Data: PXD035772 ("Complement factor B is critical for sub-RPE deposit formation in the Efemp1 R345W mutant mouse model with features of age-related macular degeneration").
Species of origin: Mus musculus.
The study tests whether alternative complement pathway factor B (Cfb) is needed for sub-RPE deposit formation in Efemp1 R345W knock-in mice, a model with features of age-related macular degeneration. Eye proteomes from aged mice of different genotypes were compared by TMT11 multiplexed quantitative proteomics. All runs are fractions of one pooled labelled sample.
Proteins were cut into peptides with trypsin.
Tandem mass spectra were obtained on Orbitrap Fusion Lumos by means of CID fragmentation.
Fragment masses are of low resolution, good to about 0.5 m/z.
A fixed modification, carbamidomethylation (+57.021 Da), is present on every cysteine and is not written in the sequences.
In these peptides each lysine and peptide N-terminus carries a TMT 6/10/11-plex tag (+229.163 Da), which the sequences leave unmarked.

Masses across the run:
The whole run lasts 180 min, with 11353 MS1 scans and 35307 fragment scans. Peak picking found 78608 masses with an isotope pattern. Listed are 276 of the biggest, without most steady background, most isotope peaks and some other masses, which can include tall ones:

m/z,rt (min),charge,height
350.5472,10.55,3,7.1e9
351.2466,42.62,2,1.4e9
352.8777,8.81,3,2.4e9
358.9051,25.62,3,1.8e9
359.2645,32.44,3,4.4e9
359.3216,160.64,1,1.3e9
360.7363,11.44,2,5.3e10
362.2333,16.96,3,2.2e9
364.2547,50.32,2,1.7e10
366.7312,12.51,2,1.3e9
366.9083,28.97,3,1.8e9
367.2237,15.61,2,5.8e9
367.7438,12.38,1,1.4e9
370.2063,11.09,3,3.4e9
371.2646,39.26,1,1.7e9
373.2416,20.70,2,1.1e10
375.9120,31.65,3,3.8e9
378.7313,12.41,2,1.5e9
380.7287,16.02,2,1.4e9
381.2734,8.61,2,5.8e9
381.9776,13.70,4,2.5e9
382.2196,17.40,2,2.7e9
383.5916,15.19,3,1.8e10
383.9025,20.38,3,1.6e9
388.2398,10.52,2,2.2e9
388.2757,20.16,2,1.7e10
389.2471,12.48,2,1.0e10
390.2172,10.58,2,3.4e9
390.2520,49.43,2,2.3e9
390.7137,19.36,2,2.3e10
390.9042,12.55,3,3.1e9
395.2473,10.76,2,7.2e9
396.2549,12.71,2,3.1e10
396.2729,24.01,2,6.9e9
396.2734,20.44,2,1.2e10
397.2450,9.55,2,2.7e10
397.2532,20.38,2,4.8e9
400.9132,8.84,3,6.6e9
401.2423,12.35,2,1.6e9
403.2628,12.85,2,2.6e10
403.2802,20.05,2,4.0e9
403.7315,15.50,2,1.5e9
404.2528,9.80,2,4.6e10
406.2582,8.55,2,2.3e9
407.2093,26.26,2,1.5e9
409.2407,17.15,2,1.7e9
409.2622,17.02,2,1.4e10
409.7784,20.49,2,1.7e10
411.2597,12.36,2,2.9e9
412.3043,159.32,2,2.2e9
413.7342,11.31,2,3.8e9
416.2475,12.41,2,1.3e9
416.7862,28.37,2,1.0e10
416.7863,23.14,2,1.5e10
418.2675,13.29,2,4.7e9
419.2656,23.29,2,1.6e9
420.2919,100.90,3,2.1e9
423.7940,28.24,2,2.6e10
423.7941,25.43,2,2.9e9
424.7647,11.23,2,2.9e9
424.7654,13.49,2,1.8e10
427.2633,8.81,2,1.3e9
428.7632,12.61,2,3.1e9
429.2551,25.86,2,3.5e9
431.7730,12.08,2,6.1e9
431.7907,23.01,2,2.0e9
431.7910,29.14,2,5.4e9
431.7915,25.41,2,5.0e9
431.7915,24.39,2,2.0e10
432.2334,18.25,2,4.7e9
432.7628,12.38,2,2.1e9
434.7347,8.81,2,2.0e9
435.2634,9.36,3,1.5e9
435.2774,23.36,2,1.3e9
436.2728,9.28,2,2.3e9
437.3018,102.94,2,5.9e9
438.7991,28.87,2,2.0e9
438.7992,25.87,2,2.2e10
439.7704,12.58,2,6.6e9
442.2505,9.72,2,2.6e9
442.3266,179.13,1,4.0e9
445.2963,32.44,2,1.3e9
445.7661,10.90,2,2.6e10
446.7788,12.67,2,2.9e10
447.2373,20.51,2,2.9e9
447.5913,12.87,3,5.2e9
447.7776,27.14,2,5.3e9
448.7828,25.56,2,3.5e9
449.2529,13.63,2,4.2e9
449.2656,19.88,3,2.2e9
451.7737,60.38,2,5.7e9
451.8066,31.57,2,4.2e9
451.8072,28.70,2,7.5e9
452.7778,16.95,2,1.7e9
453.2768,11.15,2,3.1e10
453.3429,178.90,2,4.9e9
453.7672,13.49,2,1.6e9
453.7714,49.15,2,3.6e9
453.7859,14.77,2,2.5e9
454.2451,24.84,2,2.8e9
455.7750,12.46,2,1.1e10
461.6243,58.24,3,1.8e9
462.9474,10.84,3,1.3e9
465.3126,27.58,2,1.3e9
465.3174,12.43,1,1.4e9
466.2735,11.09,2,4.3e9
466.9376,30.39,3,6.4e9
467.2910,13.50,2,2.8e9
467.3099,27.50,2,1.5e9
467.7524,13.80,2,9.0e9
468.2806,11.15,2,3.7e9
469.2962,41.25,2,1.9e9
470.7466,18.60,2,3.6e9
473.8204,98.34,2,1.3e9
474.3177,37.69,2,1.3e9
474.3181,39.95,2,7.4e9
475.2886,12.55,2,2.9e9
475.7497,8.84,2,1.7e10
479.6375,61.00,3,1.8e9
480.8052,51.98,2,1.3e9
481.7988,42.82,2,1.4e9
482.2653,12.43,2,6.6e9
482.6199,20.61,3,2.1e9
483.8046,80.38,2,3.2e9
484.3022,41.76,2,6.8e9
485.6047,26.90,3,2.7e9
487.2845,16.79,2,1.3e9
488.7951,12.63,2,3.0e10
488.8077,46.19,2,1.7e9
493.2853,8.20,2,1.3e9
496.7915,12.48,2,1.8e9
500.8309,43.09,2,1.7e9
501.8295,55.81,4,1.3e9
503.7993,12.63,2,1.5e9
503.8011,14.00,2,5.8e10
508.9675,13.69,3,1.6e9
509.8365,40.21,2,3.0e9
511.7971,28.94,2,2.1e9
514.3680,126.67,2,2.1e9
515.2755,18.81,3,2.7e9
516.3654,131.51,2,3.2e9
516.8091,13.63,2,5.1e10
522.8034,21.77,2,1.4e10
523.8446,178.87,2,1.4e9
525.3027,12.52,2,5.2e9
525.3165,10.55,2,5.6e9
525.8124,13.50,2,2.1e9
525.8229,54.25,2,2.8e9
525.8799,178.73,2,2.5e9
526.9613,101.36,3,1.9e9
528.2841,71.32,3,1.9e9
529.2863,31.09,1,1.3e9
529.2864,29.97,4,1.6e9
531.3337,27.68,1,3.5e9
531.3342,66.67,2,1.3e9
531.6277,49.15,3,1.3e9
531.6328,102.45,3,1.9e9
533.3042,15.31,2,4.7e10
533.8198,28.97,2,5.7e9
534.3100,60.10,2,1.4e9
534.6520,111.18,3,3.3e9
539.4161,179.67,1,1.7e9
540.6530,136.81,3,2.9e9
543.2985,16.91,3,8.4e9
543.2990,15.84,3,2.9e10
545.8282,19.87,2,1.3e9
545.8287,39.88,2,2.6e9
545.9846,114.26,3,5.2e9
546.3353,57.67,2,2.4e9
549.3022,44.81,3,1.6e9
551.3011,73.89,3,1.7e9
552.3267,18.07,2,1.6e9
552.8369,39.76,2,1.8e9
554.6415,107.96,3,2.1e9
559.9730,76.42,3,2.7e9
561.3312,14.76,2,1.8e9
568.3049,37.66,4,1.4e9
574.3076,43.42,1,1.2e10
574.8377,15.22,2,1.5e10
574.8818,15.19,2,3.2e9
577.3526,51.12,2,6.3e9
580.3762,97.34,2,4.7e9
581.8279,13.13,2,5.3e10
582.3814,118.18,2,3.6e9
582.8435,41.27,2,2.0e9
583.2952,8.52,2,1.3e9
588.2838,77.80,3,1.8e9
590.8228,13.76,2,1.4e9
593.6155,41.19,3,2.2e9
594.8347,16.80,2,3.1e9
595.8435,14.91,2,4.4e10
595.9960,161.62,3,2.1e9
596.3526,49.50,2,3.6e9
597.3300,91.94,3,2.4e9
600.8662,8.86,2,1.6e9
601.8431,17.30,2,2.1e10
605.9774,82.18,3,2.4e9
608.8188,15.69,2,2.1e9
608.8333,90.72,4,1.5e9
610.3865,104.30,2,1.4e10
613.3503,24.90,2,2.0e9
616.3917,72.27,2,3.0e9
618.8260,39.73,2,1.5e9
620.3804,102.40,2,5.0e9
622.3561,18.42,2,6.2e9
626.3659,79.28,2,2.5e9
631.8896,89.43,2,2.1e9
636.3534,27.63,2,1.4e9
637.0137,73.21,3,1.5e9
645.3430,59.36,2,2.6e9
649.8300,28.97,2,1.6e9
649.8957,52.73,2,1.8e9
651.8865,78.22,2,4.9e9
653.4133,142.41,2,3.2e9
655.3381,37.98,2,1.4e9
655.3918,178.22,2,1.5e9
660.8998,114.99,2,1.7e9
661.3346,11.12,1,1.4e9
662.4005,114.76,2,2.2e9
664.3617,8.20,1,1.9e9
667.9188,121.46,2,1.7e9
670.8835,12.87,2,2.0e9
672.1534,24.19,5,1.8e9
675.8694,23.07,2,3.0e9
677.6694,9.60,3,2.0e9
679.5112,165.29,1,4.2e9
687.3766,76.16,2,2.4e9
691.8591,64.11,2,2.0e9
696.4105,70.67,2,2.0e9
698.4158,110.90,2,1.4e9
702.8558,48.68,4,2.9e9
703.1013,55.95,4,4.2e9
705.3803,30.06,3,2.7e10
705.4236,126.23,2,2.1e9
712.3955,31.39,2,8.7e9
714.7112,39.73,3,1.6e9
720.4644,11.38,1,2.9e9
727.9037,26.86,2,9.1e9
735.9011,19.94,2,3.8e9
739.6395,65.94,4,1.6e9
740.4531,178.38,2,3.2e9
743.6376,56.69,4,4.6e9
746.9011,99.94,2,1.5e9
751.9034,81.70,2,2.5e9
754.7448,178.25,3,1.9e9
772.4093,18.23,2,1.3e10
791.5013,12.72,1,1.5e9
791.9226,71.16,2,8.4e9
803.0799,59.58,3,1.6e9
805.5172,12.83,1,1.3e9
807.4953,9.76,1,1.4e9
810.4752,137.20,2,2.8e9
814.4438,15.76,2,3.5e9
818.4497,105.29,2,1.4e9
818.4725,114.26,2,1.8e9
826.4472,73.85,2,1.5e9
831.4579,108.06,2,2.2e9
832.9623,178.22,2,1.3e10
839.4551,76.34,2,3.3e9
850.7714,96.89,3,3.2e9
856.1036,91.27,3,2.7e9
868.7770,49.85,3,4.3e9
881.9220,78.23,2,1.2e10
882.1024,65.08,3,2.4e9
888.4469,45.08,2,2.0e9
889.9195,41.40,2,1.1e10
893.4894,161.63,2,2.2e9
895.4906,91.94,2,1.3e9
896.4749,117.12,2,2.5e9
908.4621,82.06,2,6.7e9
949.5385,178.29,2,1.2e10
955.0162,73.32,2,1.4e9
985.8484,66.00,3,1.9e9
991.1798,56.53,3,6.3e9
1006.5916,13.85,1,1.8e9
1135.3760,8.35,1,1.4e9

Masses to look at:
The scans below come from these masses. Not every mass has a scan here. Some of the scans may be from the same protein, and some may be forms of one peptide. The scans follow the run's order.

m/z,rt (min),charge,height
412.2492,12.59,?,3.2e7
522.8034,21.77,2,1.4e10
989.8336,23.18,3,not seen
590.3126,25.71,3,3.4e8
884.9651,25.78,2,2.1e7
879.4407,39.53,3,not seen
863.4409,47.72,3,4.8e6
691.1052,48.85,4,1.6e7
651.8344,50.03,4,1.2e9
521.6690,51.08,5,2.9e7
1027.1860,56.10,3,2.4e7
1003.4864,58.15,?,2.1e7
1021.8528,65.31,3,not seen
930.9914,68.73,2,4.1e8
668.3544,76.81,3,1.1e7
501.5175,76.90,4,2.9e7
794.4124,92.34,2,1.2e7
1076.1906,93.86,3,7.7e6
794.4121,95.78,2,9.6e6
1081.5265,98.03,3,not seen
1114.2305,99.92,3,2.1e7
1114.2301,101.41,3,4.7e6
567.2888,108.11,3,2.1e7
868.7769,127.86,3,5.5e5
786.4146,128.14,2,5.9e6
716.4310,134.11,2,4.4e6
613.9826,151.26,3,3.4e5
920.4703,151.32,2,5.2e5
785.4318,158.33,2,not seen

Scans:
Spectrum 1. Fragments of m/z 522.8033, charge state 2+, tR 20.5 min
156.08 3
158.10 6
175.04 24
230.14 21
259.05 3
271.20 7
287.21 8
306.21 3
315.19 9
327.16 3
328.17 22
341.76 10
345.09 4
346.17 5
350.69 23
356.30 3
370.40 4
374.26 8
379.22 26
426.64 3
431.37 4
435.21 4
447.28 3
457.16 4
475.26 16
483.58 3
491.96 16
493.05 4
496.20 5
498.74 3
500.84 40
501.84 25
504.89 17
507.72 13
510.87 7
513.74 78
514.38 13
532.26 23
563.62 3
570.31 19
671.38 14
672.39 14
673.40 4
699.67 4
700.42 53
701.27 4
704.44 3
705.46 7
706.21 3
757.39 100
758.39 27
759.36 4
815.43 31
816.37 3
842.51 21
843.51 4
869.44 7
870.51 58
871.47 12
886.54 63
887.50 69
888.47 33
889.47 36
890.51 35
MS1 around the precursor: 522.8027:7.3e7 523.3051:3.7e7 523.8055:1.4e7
Best match: GSTGPAGIR, firm
Explained peaks:
m/z 175.04: y1
m/z 345.09: y3
m/z 570.31: y6
m/z 671.38: y7
m/z 758.39: y8
m/z 287.21: b1
m/z 374.26: b2
m/z 475.26: b3
m/z 532.26: b4
m/z 700.42: b6
m/z 757.39: b7
m/z 870.51: b8
m/z 158.10: y1-NH3
m/z 271.20: y2-NH3
m/z 328.17: y3-NH3
m/z 496.20: y5-NH3
m/z 356.30: b2-H2O
m/z 457.16: b3-H2O
m/z 346.17: a2
m/z 447.28: a3
m/z 842.51: a8
m/z 513.74: parent-H2O++
m/z 701.27: b6 13C
m/z 759.36: y8 13C
m/z 871.47: b8 13C

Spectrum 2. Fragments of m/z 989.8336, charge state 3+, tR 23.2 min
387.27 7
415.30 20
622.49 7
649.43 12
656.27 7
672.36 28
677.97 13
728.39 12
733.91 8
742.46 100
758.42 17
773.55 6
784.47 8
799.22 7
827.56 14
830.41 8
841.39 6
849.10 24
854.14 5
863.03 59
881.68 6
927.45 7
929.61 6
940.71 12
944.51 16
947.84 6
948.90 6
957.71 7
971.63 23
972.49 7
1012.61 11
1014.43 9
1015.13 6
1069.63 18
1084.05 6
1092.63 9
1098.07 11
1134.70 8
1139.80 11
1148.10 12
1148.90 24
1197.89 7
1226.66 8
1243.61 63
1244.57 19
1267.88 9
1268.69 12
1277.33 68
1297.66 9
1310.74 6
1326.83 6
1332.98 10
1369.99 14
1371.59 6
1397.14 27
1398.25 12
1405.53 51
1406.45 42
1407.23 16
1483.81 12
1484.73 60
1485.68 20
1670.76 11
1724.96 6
Best match: GQP(ox)GAQGVKGEP(ox)GAP(ox)GENGTP(ox)GQAGAR, fair
Explained peaks:
m/z 672.36: y7
m/z 773.55: y8
m/z 830.41: y9
m/z 944.51: y10
m/z 1243.61: y13
m/z 622.49: y13++
m/z 1371.59: y15
m/z 1484.73: y16
m/z 1670.76: y18
m/z 1014.43: y19++
m/z 1092.63: y21++
m/z 1277.33: y25++
m/z 415.30: b2
m/z 656.27: b5
m/z 784.47: b6
m/z 841.39: b7
m/z 1483.81: b11
m/z 742.46: b11++
m/z 827.56: b13++
m/z 1724.96: b14
m/z 863.03: b14++
m/z 1012.61: b17++
m/z 1069.63: b18++
m/z 1098.07: b19++
m/z 1148.90: b20++
m/z 1397.14: b26++
m/z 927.45: y10-NH3
m/z 854.14: b14-H2O++
m/z 1139.80: b20-H2O++
m/z 1326.83: a10
m/z 649.43: b9++ or y14-NH3++
m/z 677.97: b10++ or y15-NH3++
m/z 1244.57: y13 13C
m/z 1485.68: y16 13C

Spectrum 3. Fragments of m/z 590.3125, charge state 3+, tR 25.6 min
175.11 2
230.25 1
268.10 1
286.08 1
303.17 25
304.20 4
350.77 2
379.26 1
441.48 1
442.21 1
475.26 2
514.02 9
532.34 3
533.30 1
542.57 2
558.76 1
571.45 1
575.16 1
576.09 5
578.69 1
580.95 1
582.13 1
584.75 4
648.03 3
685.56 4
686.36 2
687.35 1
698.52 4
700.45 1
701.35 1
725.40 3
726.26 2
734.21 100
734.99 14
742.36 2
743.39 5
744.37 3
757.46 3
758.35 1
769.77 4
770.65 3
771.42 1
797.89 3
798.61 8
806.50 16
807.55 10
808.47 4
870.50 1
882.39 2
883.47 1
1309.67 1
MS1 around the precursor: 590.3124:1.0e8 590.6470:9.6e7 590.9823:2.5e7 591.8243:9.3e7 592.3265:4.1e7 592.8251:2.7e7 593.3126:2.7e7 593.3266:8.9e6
Compared with scan 1, this peptide measures about 724.32 Da heavier. The peaks in common include that scan's b4, b7 and b8.
Best match: GSTGPAGIRGPNGDAGR, firm
Explained peaks:
m/z 303.17: y3
m/z 743.39: y8
m/z 698.52: y15++
m/z 532.34: b4
m/z 757.46: b7
m/z 870.50: b8
m/z 514.02: b9++
m/z 542.57: b10++
m/z 734.21: b14++
m/z 769.77: b15++
m/z 797.89: b16++
m/z 533.30: b4 13C
m/z 758.35: b7 13C

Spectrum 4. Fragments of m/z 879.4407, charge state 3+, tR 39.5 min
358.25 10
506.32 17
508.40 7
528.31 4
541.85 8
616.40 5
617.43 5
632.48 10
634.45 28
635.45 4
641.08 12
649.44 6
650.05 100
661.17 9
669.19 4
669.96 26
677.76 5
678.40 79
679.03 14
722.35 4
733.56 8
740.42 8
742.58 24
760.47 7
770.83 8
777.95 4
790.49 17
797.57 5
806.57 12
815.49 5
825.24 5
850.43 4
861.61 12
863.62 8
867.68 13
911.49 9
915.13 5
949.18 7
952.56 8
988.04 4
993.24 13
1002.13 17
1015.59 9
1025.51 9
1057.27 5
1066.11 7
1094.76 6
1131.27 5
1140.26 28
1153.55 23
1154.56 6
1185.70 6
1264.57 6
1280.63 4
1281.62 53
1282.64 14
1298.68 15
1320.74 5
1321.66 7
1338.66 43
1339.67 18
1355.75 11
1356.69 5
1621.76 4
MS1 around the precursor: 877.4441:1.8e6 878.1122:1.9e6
Best match: unassigned

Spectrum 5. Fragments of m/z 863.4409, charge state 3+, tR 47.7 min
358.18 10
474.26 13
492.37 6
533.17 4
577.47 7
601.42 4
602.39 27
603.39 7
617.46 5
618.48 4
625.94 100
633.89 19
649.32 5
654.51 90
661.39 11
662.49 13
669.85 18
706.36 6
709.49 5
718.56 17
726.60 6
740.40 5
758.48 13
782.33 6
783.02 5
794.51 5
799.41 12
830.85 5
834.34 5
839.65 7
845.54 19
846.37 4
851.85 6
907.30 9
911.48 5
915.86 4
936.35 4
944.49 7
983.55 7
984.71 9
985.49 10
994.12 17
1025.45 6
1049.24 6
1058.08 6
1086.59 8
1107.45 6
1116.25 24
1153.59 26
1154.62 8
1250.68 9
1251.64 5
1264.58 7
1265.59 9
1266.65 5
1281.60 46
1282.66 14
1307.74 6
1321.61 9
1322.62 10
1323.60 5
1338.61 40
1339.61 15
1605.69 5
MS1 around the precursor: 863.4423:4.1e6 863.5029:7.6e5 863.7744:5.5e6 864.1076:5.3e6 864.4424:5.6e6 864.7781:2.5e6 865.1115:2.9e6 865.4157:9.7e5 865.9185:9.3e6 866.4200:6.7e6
Best match: GAP(ox)GPDGNNGAQGPPGPQGVQGGK, speculative
Explained peaks:
m/z 1153.59: y10
m/z 1250.68: y11
m/z 625.94: y11++
m/z 1307.74: y12
m/z 654.51: y12++
m/z 782.33: y15++
m/z 839.65: y16++
m/z 1116.25: y22++
m/z 358.18: b2
m/z 740.40: b6
m/z 911.48: b8
m/z 1025.45: b9
m/z 1281.60: b12
m/z 1338.61: b13
m/z 669.85: b13++
m/z 936.35: b19++
m/z 601.42: y4-NH3
m/z 1264.58: b12-NH3
m/z 1321.61: b13-NH3
m/z 718.56: y13++ or b14++
m/z 1154.62: y10 13C
m/z 1251.64: y11 13C
m/z 1282.66: b12 13C
m/z 1339.61: b13 13C

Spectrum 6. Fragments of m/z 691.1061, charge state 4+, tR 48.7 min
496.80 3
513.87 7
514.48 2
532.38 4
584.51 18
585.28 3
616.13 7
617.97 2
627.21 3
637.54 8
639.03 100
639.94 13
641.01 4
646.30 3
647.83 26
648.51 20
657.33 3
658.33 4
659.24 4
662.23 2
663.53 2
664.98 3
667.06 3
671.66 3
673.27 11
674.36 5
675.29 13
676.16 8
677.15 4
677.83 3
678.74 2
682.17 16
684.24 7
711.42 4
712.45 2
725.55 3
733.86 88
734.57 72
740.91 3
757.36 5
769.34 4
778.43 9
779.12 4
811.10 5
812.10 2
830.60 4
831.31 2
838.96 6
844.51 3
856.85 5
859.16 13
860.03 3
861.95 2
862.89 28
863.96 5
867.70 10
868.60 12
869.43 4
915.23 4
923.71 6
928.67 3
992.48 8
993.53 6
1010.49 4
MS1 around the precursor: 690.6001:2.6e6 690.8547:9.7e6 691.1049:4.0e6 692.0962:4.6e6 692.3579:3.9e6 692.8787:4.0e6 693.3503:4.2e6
Against scan 3, the neutral mass is about 992.48 Da heavier. The peaks in common include scan 3's b4, b7 and b14++.
Best match: GSTGPAGIRGPN(deam)GDAGRPGEPGLMGPR, good
Explained peaks:
m/z 1010.49: y10
m/z 647.83: y13++
m/z 733.86: y15++
m/z 868.60: y18++
m/z 532.38: b4
m/z 757.36: b7
m/z 734.57: b14++
m/z 992.48: y10-H2O
m/z 639.03: y13-H2O++
m/z 867.70: b17-H2O++

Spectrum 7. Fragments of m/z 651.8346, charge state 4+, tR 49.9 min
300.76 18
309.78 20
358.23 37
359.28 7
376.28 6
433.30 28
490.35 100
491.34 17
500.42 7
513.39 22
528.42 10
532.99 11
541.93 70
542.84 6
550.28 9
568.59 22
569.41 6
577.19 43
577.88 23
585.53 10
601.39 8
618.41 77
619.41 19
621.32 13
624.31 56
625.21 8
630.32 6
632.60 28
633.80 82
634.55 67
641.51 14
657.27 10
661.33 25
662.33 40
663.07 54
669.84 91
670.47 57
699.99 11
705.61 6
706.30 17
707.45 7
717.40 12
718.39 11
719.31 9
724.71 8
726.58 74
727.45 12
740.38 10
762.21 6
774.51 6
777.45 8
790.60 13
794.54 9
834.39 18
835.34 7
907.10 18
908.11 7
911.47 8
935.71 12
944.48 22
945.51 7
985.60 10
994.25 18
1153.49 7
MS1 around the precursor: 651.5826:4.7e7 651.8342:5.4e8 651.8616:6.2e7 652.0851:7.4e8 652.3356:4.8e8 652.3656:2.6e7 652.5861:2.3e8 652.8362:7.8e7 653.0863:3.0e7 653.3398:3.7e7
Best match: GAP(ox)GPDGNNGAQGPP(ox)GPQGVQGGK, fair
Explained peaks:
m/z 376.28: y1
m/z 433.30: y2
m/z 490.35: y3
m/z 618.41: y4
m/z 309.78: y4++
m/z 717.40: y5
m/z 774.51: y6
m/z 585.53: y10++
m/z 633.80: y11++
m/z 662.33: y12++
m/z 726.58: y13++
m/z 762.21: y14++
m/z 790.60: y15++
m/z 358.23: b2
m/z 528.42: b4
m/z 740.38: b6
m/z 911.47: b8
m/z 541.93: b10++
m/z 1153.49: b11
m/z 641.51: b12++
m/z 669.84: b13++
m/z 944.48: b19++
m/z 994.25: b20++
m/z 601.39: y4-NH3
m/z 632.60: b12-H2O++
m/z 794.54: b16-H2O++
m/z 907.10: b18-H2O++
m/z 935.71: b19-H2O++
m/z 491.34: y3 13C
m/z 619.41: y4 13C

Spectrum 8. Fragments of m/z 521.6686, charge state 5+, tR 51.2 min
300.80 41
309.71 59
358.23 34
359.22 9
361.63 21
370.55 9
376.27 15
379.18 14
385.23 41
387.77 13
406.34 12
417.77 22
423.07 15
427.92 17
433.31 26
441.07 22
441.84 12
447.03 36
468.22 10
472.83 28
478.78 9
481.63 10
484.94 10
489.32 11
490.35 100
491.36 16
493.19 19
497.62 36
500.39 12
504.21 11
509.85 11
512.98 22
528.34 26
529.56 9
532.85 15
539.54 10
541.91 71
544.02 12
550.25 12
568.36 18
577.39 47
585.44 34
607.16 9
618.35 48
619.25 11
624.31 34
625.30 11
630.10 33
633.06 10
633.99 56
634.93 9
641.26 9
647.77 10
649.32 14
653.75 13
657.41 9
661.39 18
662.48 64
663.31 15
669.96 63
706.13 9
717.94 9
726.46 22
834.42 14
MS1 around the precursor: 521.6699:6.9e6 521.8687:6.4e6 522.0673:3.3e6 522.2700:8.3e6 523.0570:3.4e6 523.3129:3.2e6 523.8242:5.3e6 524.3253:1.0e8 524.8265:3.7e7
Best match: GAP(ox)GPDGNNGAQGPP(ox)GPQGVQGGK, fair
Explained peaks:
m/z 376.27: y1
m/z 433.31: y2
m/z 490.35: y3
m/z 618.35: y4
m/z 309.71: y4++
m/z 585.44: y10++
m/z 633.99: y11++
m/z 662.48: y12++
m/z 726.46: y13++
m/z 358.23: b2
m/z 528.34: b4
m/z 641.26: b12++
m/z 669.96: b13++
m/z 359.22: b2 13C
m/z 491.36: y3 13C
m/z 619.25: y4 13C

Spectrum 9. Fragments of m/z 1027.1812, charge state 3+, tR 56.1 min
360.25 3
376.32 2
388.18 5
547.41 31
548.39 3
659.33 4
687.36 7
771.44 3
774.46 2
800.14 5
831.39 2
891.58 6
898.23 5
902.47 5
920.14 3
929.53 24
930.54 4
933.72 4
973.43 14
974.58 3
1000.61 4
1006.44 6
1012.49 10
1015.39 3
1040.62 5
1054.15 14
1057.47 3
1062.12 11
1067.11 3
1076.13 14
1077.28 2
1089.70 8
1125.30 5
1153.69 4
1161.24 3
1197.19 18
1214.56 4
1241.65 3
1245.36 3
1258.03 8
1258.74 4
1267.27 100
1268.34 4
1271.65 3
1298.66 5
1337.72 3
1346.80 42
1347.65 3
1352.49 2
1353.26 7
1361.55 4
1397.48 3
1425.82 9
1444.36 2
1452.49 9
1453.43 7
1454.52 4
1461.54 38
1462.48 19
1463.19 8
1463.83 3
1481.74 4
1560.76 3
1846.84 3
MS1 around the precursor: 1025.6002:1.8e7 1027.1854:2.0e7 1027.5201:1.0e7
Best match: GTP(ox)GESGAAGPSGPIGSRGPSGAP(ox)GPDGNK, fair
Explained peaks:
m/z 376.32: y1
m/z 547.41: y3
m/z 929.53: y7
m/z 1000.61: y8
m/z 1057.47: y9
m/z 1241.65: y11
m/z 1298.66: y12
m/z 771.44: y14++
m/z 800.14: y15++
m/z 933.72: y18++
m/z 1054.15: y21++
m/z 1089.70: y22++
m/z 1125.30: y23++
m/z 1153.69: y24++
m/z 1197.19: y25++
m/z 1346.80: y28++
m/z 1397.48: y29++
m/z 388.18: b2
m/z 687.36: b5
m/z 774.46: b6
m/z 831.39: b7
m/z 902.47: b8
m/z 973.43: b9
m/z 1214.56: b12
m/z 1271.65: b13
m/z 1481.74: b15
m/z 891.58: b18++
m/z 920.14: b19++
m/z 1076.13: b23++
m/z 1161.24: b25++
m/z 1267.27: b27++
m/z 1337.72: y28-H2O++
m/z 1463.83: b15-H2O
m/z 1067.11: b23-H2O++
m/z 1258.03: b27-H2O++
m/z 360.25: a2
m/z 659.33: a5
m/z 1012.49: b10-H2O or b21++
m/z 548.39: y3 13C
m/z 930.54: y7 13C
m/z 974.58: b9 13C

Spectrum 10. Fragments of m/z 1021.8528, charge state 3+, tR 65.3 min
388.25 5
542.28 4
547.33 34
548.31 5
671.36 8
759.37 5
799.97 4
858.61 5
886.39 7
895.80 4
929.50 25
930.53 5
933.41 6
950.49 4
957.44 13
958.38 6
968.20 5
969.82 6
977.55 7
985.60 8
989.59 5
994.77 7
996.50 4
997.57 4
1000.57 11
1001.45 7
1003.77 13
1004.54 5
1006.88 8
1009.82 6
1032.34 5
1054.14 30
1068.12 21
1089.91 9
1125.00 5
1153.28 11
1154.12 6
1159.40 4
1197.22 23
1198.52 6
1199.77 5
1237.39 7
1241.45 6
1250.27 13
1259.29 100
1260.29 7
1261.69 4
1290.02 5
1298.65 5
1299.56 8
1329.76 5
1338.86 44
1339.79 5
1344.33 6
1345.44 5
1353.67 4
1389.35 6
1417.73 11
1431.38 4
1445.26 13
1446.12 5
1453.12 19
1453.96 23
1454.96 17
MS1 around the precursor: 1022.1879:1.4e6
Best match: GTPGESGAAGPSGPIGSRGPSGAP(ox)GPDGNK, fair
Explained peaks:
m/z 547.33: y3
m/z 759.37: y5
m/z 929.50: y7
m/z 1000.57: y8
m/z 1298.65: y12
m/z 799.97: y15++
m/z 933.41: y18++
m/z 1054.14: y21++
m/z 1089.91: y22++
m/z 1197.22: y25++
m/z 1261.69: y26++
m/z 1338.86: y28++
m/z 1389.35: y29++
m/z 388.25: b2
m/z 542.28: b4
m/z 671.36: b5
m/z 886.39: b8
m/z 957.44: b9
m/z 1198.52: b12
m/z 1003.77: b21++
m/z 1068.12: b23++
m/z 1153.28: b25++
m/z 1259.29: b27++
m/z 996.50: b10-H2O
m/z 1250.27: b27-H2O++
m/z 548.31: y3 13C
m/z 930.53: y7 13C
m/z 958.38: b9 13C
m/z 1001.45: y8 13C

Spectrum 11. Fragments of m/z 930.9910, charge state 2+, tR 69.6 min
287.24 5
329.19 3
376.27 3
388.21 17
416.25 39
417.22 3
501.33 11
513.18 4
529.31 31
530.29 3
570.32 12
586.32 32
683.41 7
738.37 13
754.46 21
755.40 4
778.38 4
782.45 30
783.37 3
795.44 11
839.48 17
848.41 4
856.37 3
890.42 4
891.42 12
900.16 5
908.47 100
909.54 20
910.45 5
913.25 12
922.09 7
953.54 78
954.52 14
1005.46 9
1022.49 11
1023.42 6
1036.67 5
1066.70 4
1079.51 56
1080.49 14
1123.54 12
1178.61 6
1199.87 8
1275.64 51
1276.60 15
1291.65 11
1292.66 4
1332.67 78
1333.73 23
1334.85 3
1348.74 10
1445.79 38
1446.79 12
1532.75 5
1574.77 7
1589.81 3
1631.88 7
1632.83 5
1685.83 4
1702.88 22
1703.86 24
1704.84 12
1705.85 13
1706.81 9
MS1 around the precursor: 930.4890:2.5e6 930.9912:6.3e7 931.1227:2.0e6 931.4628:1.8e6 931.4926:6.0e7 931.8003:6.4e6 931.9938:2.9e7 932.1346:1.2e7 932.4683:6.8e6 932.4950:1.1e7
Best match: GELGPVGNP(ox)GPAGP(ox)AGPR, fair
Explained peaks:
m/z 329.19: y3
m/z 513.18: y5
m/z 570.32: y6
m/z 738.37: y8
m/z 795.44: y9
m/z 908.47: y10
m/z 1022.49: y11
m/z 1079.51: y12
m/z 1178.61: y13
m/z 1275.64: y14
m/z 1332.67: y15
m/z 1445.79: y16
m/z 1574.77: y17
m/z 287.24: b1
m/z 416.25: b2
m/z 529.31: b3
m/z 586.32: b4
m/z 683.41: b5
m/z 782.45: b6
m/z 839.48: b7
m/z 953.54: b8
m/z 1066.70: b9
m/z 1123.54: b10
m/z 1291.65: b12
m/z 1348.74: b13
m/z 1532.75: b15
m/z 1589.81: b16
m/z 778.38: y9-NH3
m/z 890.42: y10-H2O
m/z 891.42: y10-NH3
m/z 1005.46: y11-NH3
m/z 388.21: a2
m/z 501.33: a3
m/z 754.46: a6
m/z 922.09: parent-H2O++
m/z 417.22: b2 13C
m/z 530.29: b3 13C
m/z 783.37: b6 13C
m/z 909.54: y10 13C
m/z 954.52: b8 13C
m/z 1023.42: y11 13C
m/z 1080.49: y12 13C
m/z 1276.60: y14 13C
m/z 1292.66: b12 13C
m/z 1333.73: y15 13C
m/z 1446.79: y16 13C

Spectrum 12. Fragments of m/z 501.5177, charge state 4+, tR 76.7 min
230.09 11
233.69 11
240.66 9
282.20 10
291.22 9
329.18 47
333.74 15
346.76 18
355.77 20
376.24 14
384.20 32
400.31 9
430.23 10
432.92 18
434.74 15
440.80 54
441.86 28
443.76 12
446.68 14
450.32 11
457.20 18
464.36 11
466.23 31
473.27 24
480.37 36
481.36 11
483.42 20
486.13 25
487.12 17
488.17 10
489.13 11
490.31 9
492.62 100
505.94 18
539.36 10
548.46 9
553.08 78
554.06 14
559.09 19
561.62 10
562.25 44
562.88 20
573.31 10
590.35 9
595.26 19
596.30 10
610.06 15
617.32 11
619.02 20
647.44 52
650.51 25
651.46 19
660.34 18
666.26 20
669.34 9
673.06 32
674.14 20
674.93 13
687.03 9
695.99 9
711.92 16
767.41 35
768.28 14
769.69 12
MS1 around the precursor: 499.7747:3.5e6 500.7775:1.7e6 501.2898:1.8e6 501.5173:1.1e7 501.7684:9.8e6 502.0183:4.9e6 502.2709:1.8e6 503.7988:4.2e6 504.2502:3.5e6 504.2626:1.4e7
Best match: LHTEGDQLLTAEHPGR, firm
Explained peaks:
m/z 329.18: y3
m/z 466.23: y4
m/z 595.26: y5
m/z 666.26: y6
m/z 440.80: y8++
m/z 647.44: y12++
m/z 711.92: y13++
m/z 480.37: b2
m/z 240.66: b2++
m/z 291.22: b3++
m/z 355.77: b4++
m/z 505.94: b7++
m/z 562.25: b8++
m/z 669.34: b10++
m/z 384.20: b5++ or y7++
m/z 619.02: b9++ or y11++
m/z 767.41: y7 or b5
m/z 481.36: b2 13C

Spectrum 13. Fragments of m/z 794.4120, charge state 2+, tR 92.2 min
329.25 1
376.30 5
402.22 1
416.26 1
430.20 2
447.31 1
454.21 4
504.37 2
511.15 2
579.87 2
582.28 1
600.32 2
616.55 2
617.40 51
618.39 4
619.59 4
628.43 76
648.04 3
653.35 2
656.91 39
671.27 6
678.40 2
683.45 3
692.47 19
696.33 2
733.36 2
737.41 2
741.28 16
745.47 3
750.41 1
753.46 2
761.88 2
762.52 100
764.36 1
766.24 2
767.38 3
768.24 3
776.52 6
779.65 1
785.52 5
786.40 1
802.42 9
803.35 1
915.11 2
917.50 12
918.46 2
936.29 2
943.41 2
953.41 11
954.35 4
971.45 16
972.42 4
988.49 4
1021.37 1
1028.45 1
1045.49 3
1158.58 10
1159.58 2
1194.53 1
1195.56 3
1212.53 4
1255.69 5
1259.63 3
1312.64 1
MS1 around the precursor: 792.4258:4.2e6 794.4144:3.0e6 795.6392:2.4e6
Best match: unknown

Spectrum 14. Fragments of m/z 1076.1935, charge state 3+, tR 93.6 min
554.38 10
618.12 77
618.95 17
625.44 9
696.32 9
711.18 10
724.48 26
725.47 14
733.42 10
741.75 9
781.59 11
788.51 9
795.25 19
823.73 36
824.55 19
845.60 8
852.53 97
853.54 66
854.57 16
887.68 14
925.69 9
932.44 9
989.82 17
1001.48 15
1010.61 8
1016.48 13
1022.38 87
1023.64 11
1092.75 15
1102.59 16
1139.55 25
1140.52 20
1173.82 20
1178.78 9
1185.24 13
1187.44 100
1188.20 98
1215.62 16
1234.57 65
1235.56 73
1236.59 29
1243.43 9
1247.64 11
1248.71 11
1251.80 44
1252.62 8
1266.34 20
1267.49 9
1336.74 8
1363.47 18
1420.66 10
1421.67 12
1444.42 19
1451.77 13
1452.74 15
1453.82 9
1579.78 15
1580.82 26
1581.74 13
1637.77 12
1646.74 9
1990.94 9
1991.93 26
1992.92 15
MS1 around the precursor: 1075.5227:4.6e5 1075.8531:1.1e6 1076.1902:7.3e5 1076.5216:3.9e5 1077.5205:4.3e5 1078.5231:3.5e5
Best match: GPP(ox)GAVGAP(ox)GPQGFQGPAGEPGEP(ox)GQTGPAGPR, speculative; or GPP(ox)GAVGAP(ox)GPQGFQGPAGEP(ox)GEPGQTGPAGPR, speculative
The site of the modification is ambiguous.
Explained peaks, taking the likeliest candidate:
m/z 1139.55: y12
m/z 1251.80: y27++
m/z 625.44: b5
m/z 724.48: b6
m/z 781.59: b7
m/z 852.53: b8
m/z 1022.38: b10
m/z 1247.64: b12
m/z 1451.77: b14
m/z 1579.78: b15
m/z 1990.94: b20
m/z 1185.24: b24-H2O++
m/z 554.38: y6 or b4
m/z 725.47: b6 13C
m/z 853.54: b8 13C
m/z 1140.52: y12 13C
m/z 1248.71: b12 13C

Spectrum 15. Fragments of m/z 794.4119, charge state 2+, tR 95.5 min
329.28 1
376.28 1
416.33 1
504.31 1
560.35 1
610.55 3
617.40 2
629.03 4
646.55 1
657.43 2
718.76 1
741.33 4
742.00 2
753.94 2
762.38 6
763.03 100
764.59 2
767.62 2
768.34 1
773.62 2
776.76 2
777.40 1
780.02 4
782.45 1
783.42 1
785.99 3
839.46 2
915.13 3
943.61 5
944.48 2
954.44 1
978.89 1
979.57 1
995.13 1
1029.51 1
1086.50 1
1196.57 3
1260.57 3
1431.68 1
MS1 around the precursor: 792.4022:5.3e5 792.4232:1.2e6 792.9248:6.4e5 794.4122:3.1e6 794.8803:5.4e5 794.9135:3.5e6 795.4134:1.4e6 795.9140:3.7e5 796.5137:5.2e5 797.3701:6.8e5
Best match: VSSGPGPMGLM(ox)GPR, tentative; or VSSGPGPMGLMGP(ox)R, speculative; or VSSGPGPM(ox)GLMGPR, speculative
The site of the modification is ambiguous.
Explained peaks, taking the likeliest candidate: none made

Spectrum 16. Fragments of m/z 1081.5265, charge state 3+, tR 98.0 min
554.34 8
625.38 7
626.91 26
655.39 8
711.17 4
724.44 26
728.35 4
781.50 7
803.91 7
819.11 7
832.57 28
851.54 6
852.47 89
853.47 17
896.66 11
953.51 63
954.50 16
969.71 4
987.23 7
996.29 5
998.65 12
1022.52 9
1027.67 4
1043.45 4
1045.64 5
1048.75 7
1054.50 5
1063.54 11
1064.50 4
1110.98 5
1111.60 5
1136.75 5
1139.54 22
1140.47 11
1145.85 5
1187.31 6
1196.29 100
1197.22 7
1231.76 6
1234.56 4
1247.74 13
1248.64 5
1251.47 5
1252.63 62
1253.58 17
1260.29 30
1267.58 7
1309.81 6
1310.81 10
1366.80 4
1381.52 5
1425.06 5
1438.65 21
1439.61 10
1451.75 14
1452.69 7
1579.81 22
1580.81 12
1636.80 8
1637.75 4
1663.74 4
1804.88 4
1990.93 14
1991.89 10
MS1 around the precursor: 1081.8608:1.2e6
Best match: GPP(ox)GAVGAP(ox)GPQGFQGPAGEP(ox)GEP(ox)GQTGPAGPR, fair
Explained peaks:
m/z 655.39: y7
m/z 953.51: y10
m/z 1139.54: y12
m/z 1252.63: y13
m/z 626.91: y13++
m/z 1381.52: y14
m/z 1438.65: y15
m/z 803.91: y17++
m/z 1663.74: y18
m/z 832.57: y18++
m/z 896.66: y19++
m/z 998.65: y21++
m/z 1110.98: y23++
m/z 1196.29: y25++
m/z 1231.76: y26++
m/z 1260.29: y27++
m/z 1309.81: y28++
m/z 625.38: b5
m/z 724.44: b6
m/z 781.50: b7
m/z 852.47: b8
m/z 1022.52: b10
m/z 1247.74: b12
m/z 1451.75: b14
m/z 1579.81: b15
m/z 1636.80: b16
m/z 819.11: b16++
m/z 1804.88: b18
m/z 1990.93: b20
m/z 996.29: b20++
m/z 1145.85: b23++
m/z 1234.56: y13-H2O
m/z 987.23: b20-H2O++
m/z 1043.45: b21-H2O++
m/z 1136.75: b23-H2O++
m/z 554.34: y6 or b4
m/z 853.47: b8 13C
m/z 954.50: y10 13C
m/z 1140.47: y12 13C
m/z 1248.64: b12 13C
m/z 1253.58: y13 13C
m/z 1439.61: y15 13C
m/z 1452.69: b14 13C
m/z 1580.81: b15 13C
m/z 1637.75: b16 13C
m/z 1991.89: b20 13C

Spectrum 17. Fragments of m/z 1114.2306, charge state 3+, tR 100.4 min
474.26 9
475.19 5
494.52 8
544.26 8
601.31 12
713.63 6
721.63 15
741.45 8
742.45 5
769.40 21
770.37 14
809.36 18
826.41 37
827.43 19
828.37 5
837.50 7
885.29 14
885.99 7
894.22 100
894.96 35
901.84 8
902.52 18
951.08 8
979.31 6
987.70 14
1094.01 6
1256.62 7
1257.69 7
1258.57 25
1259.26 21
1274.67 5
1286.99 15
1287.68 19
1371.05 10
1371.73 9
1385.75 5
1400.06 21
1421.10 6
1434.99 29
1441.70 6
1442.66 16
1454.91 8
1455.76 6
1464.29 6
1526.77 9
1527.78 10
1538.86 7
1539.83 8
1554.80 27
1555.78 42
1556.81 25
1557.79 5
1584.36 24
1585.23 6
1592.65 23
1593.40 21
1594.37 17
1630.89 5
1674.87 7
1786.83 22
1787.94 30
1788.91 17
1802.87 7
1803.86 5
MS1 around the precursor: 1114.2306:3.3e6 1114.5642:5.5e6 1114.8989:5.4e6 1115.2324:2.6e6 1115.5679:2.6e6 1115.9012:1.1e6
Best match: GEQGPAGP(ox)P(ox)GFQGLP(ox)GPSGTTGEVGKP(ox)GER, speculative
Explained peaks:
m/z 474.26: y4
m/z 987.70: y7
m/z 494.52: y7++
m/z 1274.67: y10
m/z 837.50: y15++
m/z 1786.83: y16
m/z 894.22: y16++
m/z 979.31: y18++
m/z 1258.57: y23++
m/z 1286.99: y24++
m/z 1371.05: y26++
m/z 1527.78: y29++
m/z 544.26: b3
m/z 601.31: b4
m/z 769.40: b6
m/z 826.41: b7
m/z 1256.62: b11
m/z 1441.70: b13
m/z 721.63: b13++
m/z 1554.80: b14
m/z 1257.69: y10-NH3
m/z 902.52: b17-H2O++
m/z 741.45: a6
m/z 1526.77: a14
m/z 809.36: b7-NH3 or y14++
m/z 770.37: b6 13C
m/z 827.43: b7 13C

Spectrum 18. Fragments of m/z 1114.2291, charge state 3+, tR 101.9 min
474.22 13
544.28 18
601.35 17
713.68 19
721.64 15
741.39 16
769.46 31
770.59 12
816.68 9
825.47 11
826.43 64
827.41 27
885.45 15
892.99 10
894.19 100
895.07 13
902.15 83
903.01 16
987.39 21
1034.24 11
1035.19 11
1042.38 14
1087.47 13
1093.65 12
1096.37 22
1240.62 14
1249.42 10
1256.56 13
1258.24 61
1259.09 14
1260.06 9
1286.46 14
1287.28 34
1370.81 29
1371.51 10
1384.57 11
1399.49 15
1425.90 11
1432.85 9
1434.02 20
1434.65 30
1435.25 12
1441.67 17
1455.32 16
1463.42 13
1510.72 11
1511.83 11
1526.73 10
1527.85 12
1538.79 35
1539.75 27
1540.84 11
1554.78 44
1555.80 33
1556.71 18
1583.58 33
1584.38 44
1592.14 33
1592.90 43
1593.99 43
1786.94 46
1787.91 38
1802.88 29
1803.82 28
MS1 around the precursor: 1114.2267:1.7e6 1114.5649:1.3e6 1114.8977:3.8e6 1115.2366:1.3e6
Best match: GEQGPAGPP(ox)GFQGLP(ox)GP(ox)SGTTGEVGKP(ox)GER, speculative; or GEQGPAGP(ox)P(ox)GFQGLP(ox)GPSGTTGEVGKP(ox)GER, speculative; or GEQGPAGP(ox)P(ox)GFQGLPGP(ox)SGTTGEVGKP(ox)GER, speculative
The site of the modification is ambiguous.
Explained peaks, taking the likeliest candidate:
m/z 474.22: y4
m/z 1432.85: y12
m/z 1802.88: y16
m/z 902.15: y16++
m/z 1258.24: y23++
m/z 1370.81: y26++
m/z 1399.49: y27++
m/z 1463.42: y28++
m/z 1527.85: y29++
m/z 544.28: b3
m/z 601.35: b4
m/z 769.46: b6
m/z 1093.65: b10
m/z 1240.62: b11
m/z 1538.79: b14
m/z 1034.24: b20++
m/z 1434.65: b26++
m/z 1583.58: b29++
m/z 892.99: y16-H2O++
m/z 741.39: a6
m/z 826.43: b7 or b15++
m/z 987.39: y18++ or y7
m/z 770.59: b6 13C
m/z 1539.75: b14 13C
m/z 1803.82: y16 13C

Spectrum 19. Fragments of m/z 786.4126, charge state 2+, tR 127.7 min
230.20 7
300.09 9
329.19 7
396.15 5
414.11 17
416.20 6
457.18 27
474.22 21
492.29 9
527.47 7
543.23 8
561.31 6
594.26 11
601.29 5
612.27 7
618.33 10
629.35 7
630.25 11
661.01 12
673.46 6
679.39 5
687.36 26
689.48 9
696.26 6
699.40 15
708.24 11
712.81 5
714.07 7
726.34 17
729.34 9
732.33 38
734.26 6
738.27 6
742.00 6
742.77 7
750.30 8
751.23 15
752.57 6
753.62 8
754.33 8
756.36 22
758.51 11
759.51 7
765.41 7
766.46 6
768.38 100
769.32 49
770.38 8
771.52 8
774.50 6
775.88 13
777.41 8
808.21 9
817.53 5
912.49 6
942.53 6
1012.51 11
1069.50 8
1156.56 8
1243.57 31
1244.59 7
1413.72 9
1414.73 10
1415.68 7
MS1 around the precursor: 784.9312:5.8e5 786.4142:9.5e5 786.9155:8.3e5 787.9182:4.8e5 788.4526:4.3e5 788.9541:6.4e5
Best match: VSSGPGPMGLMGPR, fair
Explained peaks:
m/z 630.25: y6
m/z 1012.51: y10
m/z 1069.50: y11
m/z 1156.56: y12
m/z 1243.57: y13
m/z 416.20: b2
m/z 942.53: b8
m/z 612.27: y6-H2O
m/z 696.26: b6-H2O
m/z 629.35: a5
m/z 777.41: parent-H2O++
m/z 1244.59: y13 13C

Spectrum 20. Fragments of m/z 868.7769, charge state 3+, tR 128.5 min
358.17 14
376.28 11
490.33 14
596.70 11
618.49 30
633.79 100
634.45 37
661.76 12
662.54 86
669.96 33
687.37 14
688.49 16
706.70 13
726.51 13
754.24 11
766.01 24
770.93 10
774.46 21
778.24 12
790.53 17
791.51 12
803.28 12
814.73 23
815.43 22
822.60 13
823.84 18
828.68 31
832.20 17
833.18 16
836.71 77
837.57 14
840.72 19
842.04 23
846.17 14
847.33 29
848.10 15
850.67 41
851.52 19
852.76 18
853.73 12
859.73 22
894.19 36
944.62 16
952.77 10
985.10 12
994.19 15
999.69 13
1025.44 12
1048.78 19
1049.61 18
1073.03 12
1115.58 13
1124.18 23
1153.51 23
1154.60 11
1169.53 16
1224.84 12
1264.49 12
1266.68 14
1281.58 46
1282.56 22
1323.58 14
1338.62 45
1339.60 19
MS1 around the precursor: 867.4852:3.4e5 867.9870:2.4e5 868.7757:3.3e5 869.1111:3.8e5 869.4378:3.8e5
Best match: not identified

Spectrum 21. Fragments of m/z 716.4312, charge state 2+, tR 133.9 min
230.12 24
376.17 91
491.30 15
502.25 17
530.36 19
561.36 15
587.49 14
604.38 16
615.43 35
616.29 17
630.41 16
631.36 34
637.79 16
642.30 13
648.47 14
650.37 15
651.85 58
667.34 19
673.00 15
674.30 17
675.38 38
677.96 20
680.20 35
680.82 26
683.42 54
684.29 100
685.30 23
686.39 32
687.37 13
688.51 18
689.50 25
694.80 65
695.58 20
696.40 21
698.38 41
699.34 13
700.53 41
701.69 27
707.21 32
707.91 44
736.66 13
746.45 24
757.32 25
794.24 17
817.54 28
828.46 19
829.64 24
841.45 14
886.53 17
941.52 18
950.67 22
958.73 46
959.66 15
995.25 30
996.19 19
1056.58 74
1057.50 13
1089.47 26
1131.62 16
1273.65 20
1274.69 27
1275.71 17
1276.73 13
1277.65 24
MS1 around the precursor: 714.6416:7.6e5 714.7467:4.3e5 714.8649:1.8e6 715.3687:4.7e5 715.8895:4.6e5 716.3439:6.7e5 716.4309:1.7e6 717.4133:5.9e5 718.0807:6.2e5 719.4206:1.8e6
Best match: ANSLAAALDK, firm
Explained peaks:
m/z 376.17: y1
m/z 491.30: y2
m/z 604.38: y3
m/z 675.38: y4
m/z 746.45: y5
m/z 817.54: y6
m/z 1131.62: y9
m/z 502.25: b3
m/z 615.43: b4
m/z 686.39: b5
m/z 757.32: b6
m/z 828.46: b7
m/z 941.52: b8
m/z 1056.58: b9
m/z 707.21: parent-H2O++
m/z 616.29: b4 13C
m/z 687.37: b5 13C
m/z 1057.50: b9 13C

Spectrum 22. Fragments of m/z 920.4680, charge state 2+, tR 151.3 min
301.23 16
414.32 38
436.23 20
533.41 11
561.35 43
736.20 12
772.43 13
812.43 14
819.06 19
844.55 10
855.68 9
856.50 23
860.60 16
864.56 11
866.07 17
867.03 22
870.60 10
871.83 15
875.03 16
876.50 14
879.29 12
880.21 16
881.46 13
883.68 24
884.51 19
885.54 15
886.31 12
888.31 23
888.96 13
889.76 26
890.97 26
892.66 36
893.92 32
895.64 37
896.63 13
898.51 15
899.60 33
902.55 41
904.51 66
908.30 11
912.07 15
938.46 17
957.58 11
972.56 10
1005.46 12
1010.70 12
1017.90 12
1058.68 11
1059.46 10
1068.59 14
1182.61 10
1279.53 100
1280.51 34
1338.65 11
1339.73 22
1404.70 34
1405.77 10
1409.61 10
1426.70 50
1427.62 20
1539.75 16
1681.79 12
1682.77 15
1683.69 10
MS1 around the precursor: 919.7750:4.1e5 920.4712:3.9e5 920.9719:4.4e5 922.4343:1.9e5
Best match: AIFPNGQFQGDNFR, firm
Explained peaks:
m/z 436.23: y3
m/z 736.20: y6
m/z 1068.59: y9
m/z 1182.61: y10
m/z 1279.53: y11
m/z 1426.70: y12
m/z 1539.75: y13
m/z 301.23: b1
m/z 414.32: b2
m/z 561.35: b3
m/z 772.43: b5
m/z 957.58: b7
m/z 1404.70: b11
m/z 1409.61: y12-NH3
m/z 812.43: b6-NH3
m/z 533.41: a3
m/z 1280.51: y11 13C
m/z 1405.77: b11 13C
m/z 1427.62: y12 13C

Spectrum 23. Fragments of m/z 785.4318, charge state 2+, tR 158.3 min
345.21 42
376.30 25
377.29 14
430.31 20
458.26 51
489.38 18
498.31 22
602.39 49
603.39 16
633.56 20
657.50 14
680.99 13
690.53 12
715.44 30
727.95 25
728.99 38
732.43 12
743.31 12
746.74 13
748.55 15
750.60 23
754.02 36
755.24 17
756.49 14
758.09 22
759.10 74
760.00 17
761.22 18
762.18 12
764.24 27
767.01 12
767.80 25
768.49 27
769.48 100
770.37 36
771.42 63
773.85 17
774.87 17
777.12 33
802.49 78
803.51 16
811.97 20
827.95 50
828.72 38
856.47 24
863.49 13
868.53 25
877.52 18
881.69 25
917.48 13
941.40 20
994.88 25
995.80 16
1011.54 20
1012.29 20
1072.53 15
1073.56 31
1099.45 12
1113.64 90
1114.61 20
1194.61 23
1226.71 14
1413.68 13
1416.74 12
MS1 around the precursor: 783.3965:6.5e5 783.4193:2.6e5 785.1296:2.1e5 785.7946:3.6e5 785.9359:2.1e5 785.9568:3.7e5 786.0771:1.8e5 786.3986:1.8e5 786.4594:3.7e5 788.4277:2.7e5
Best match: FM(ox)EDLLEAK, fair
Explained peaks:
m/z 376.30: y1
m/z 345.21: y4++
m/z 802.49: y5
m/z 917.48: y6
m/z 768.49: b4
m/z 881.69: b5
m/z 1194.61: b8
m/z 430.31: y2-NH3
m/z 750.60: b4-H2O
m/z 863.49: b5-H2O
m/z 803.51: y5 13C

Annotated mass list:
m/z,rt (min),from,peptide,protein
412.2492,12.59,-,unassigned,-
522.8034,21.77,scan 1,GSTGPAGIR,Col1a2
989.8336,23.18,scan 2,GQP(ox)GAQGVKGEP(ox)GAP(ox)GENGTP(ox)GQAGAR (uncertain),"Col1a2, if the peptide is right"
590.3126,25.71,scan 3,GSTGPAGIRGPNGDAGR,Col1a2
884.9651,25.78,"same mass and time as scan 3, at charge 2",GSTGPAGIRGPNGDAGR,Col1a2
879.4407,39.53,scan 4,unassigned,-
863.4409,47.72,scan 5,GAP(ox)GPDGNNGAQGPPGPQGVQGGK (only a guess),"Col1a2, if the peptide is right"
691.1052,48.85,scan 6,GSTGPAGIRGPN(deam)GDAGRPGEPGLMGPR,Col1a2
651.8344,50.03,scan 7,GAP(ox)GPDGNNGAQGPP(ox)GPQGVQGGK (uncertain),"Col1a2, if the peptide is right"
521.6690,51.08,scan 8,GAP(ox)GPDGNNGAQGPP(ox)GPQGVQGGK (uncertain),"Col1a2, if the peptide is right"
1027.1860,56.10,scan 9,GTP(ox)GESGAAGPSGPIGSRGPSGAP(ox)GPDGNK (uncertain),"Col1a2, if the peptide is right"
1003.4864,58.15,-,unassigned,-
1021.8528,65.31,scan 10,GTPGESGAAGPSGPIGSRGPSGAP(ox)GPDGNK (uncertain),"Col1a2, if the peptide is right"
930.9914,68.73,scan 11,GELGPVGNP(ox)GPAGP(ox)AGPR (uncertain),"Col1a2, if the peptide is right"
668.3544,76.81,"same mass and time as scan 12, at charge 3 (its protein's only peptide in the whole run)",LHTEGDQLLTAEHPGR,Ppl (rests on one peptide)
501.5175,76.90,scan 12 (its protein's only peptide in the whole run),LHTEGDQLLTAEHPGR,Ppl (rests on one peptide)
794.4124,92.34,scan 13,unassigned,-
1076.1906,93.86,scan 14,GPP(ox)GAVGAP(ox)GPQGFQGPAGEPGEP(ox)GQTGPAGPR (only a guess),"Col1a2, if the peptide is right"
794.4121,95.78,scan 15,VSSGPGPMGLM(ox)GPR (uncertain),"Col1a2, if the peptide is right"
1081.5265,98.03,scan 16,GPP(ox)GAVGAP(ox)GPQGFQGPAGEP(ox)GEP(ox)GQTGPAGPR (uncertain),"Col1a2, if the peptide is right"
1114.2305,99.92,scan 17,GEQGPAGP(ox)P(ox)GFQGLP(ox)GPSGTTGEVGKP(ox)GER (only a guess),"Col1a2, if the peptide is right"
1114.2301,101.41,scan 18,GEQGPAGPP(ox)GFQGLP(ox)GP(ox)SGTTGEVGKP(ox)GER (only a guess),"Col1a2, if the peptide is right"
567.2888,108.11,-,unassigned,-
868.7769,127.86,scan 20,unassigned,-
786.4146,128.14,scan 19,VSSGPGPMGLMGPR (uncertain),"Col1a2, if the peptide is right"
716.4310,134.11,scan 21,ANSLAAALDK,Myh3
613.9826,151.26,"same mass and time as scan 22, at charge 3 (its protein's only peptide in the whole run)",AIFPNGQFQGDNFR,Cblb (rests on one peptide)
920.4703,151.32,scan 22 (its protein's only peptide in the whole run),AIFPNGQFQGDNFR,Cblb (rests on one peptide)
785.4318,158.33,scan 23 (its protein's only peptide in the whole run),FM(ox)EDLLEAK (uncertain),"Fsip2l, if the peptide is right (rests on one peptide)"

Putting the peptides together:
- Scans 1, 3 and 6: 3 peptides of Collagen alpha-2(I) chain (Col1a2, Q01149). These scans cover residues 430-456 of its 1372 residues. Scans 2, 5, 7, 8, 9, 10, 11, 14, 15, 16, 17, 18 and 19 may belong here too.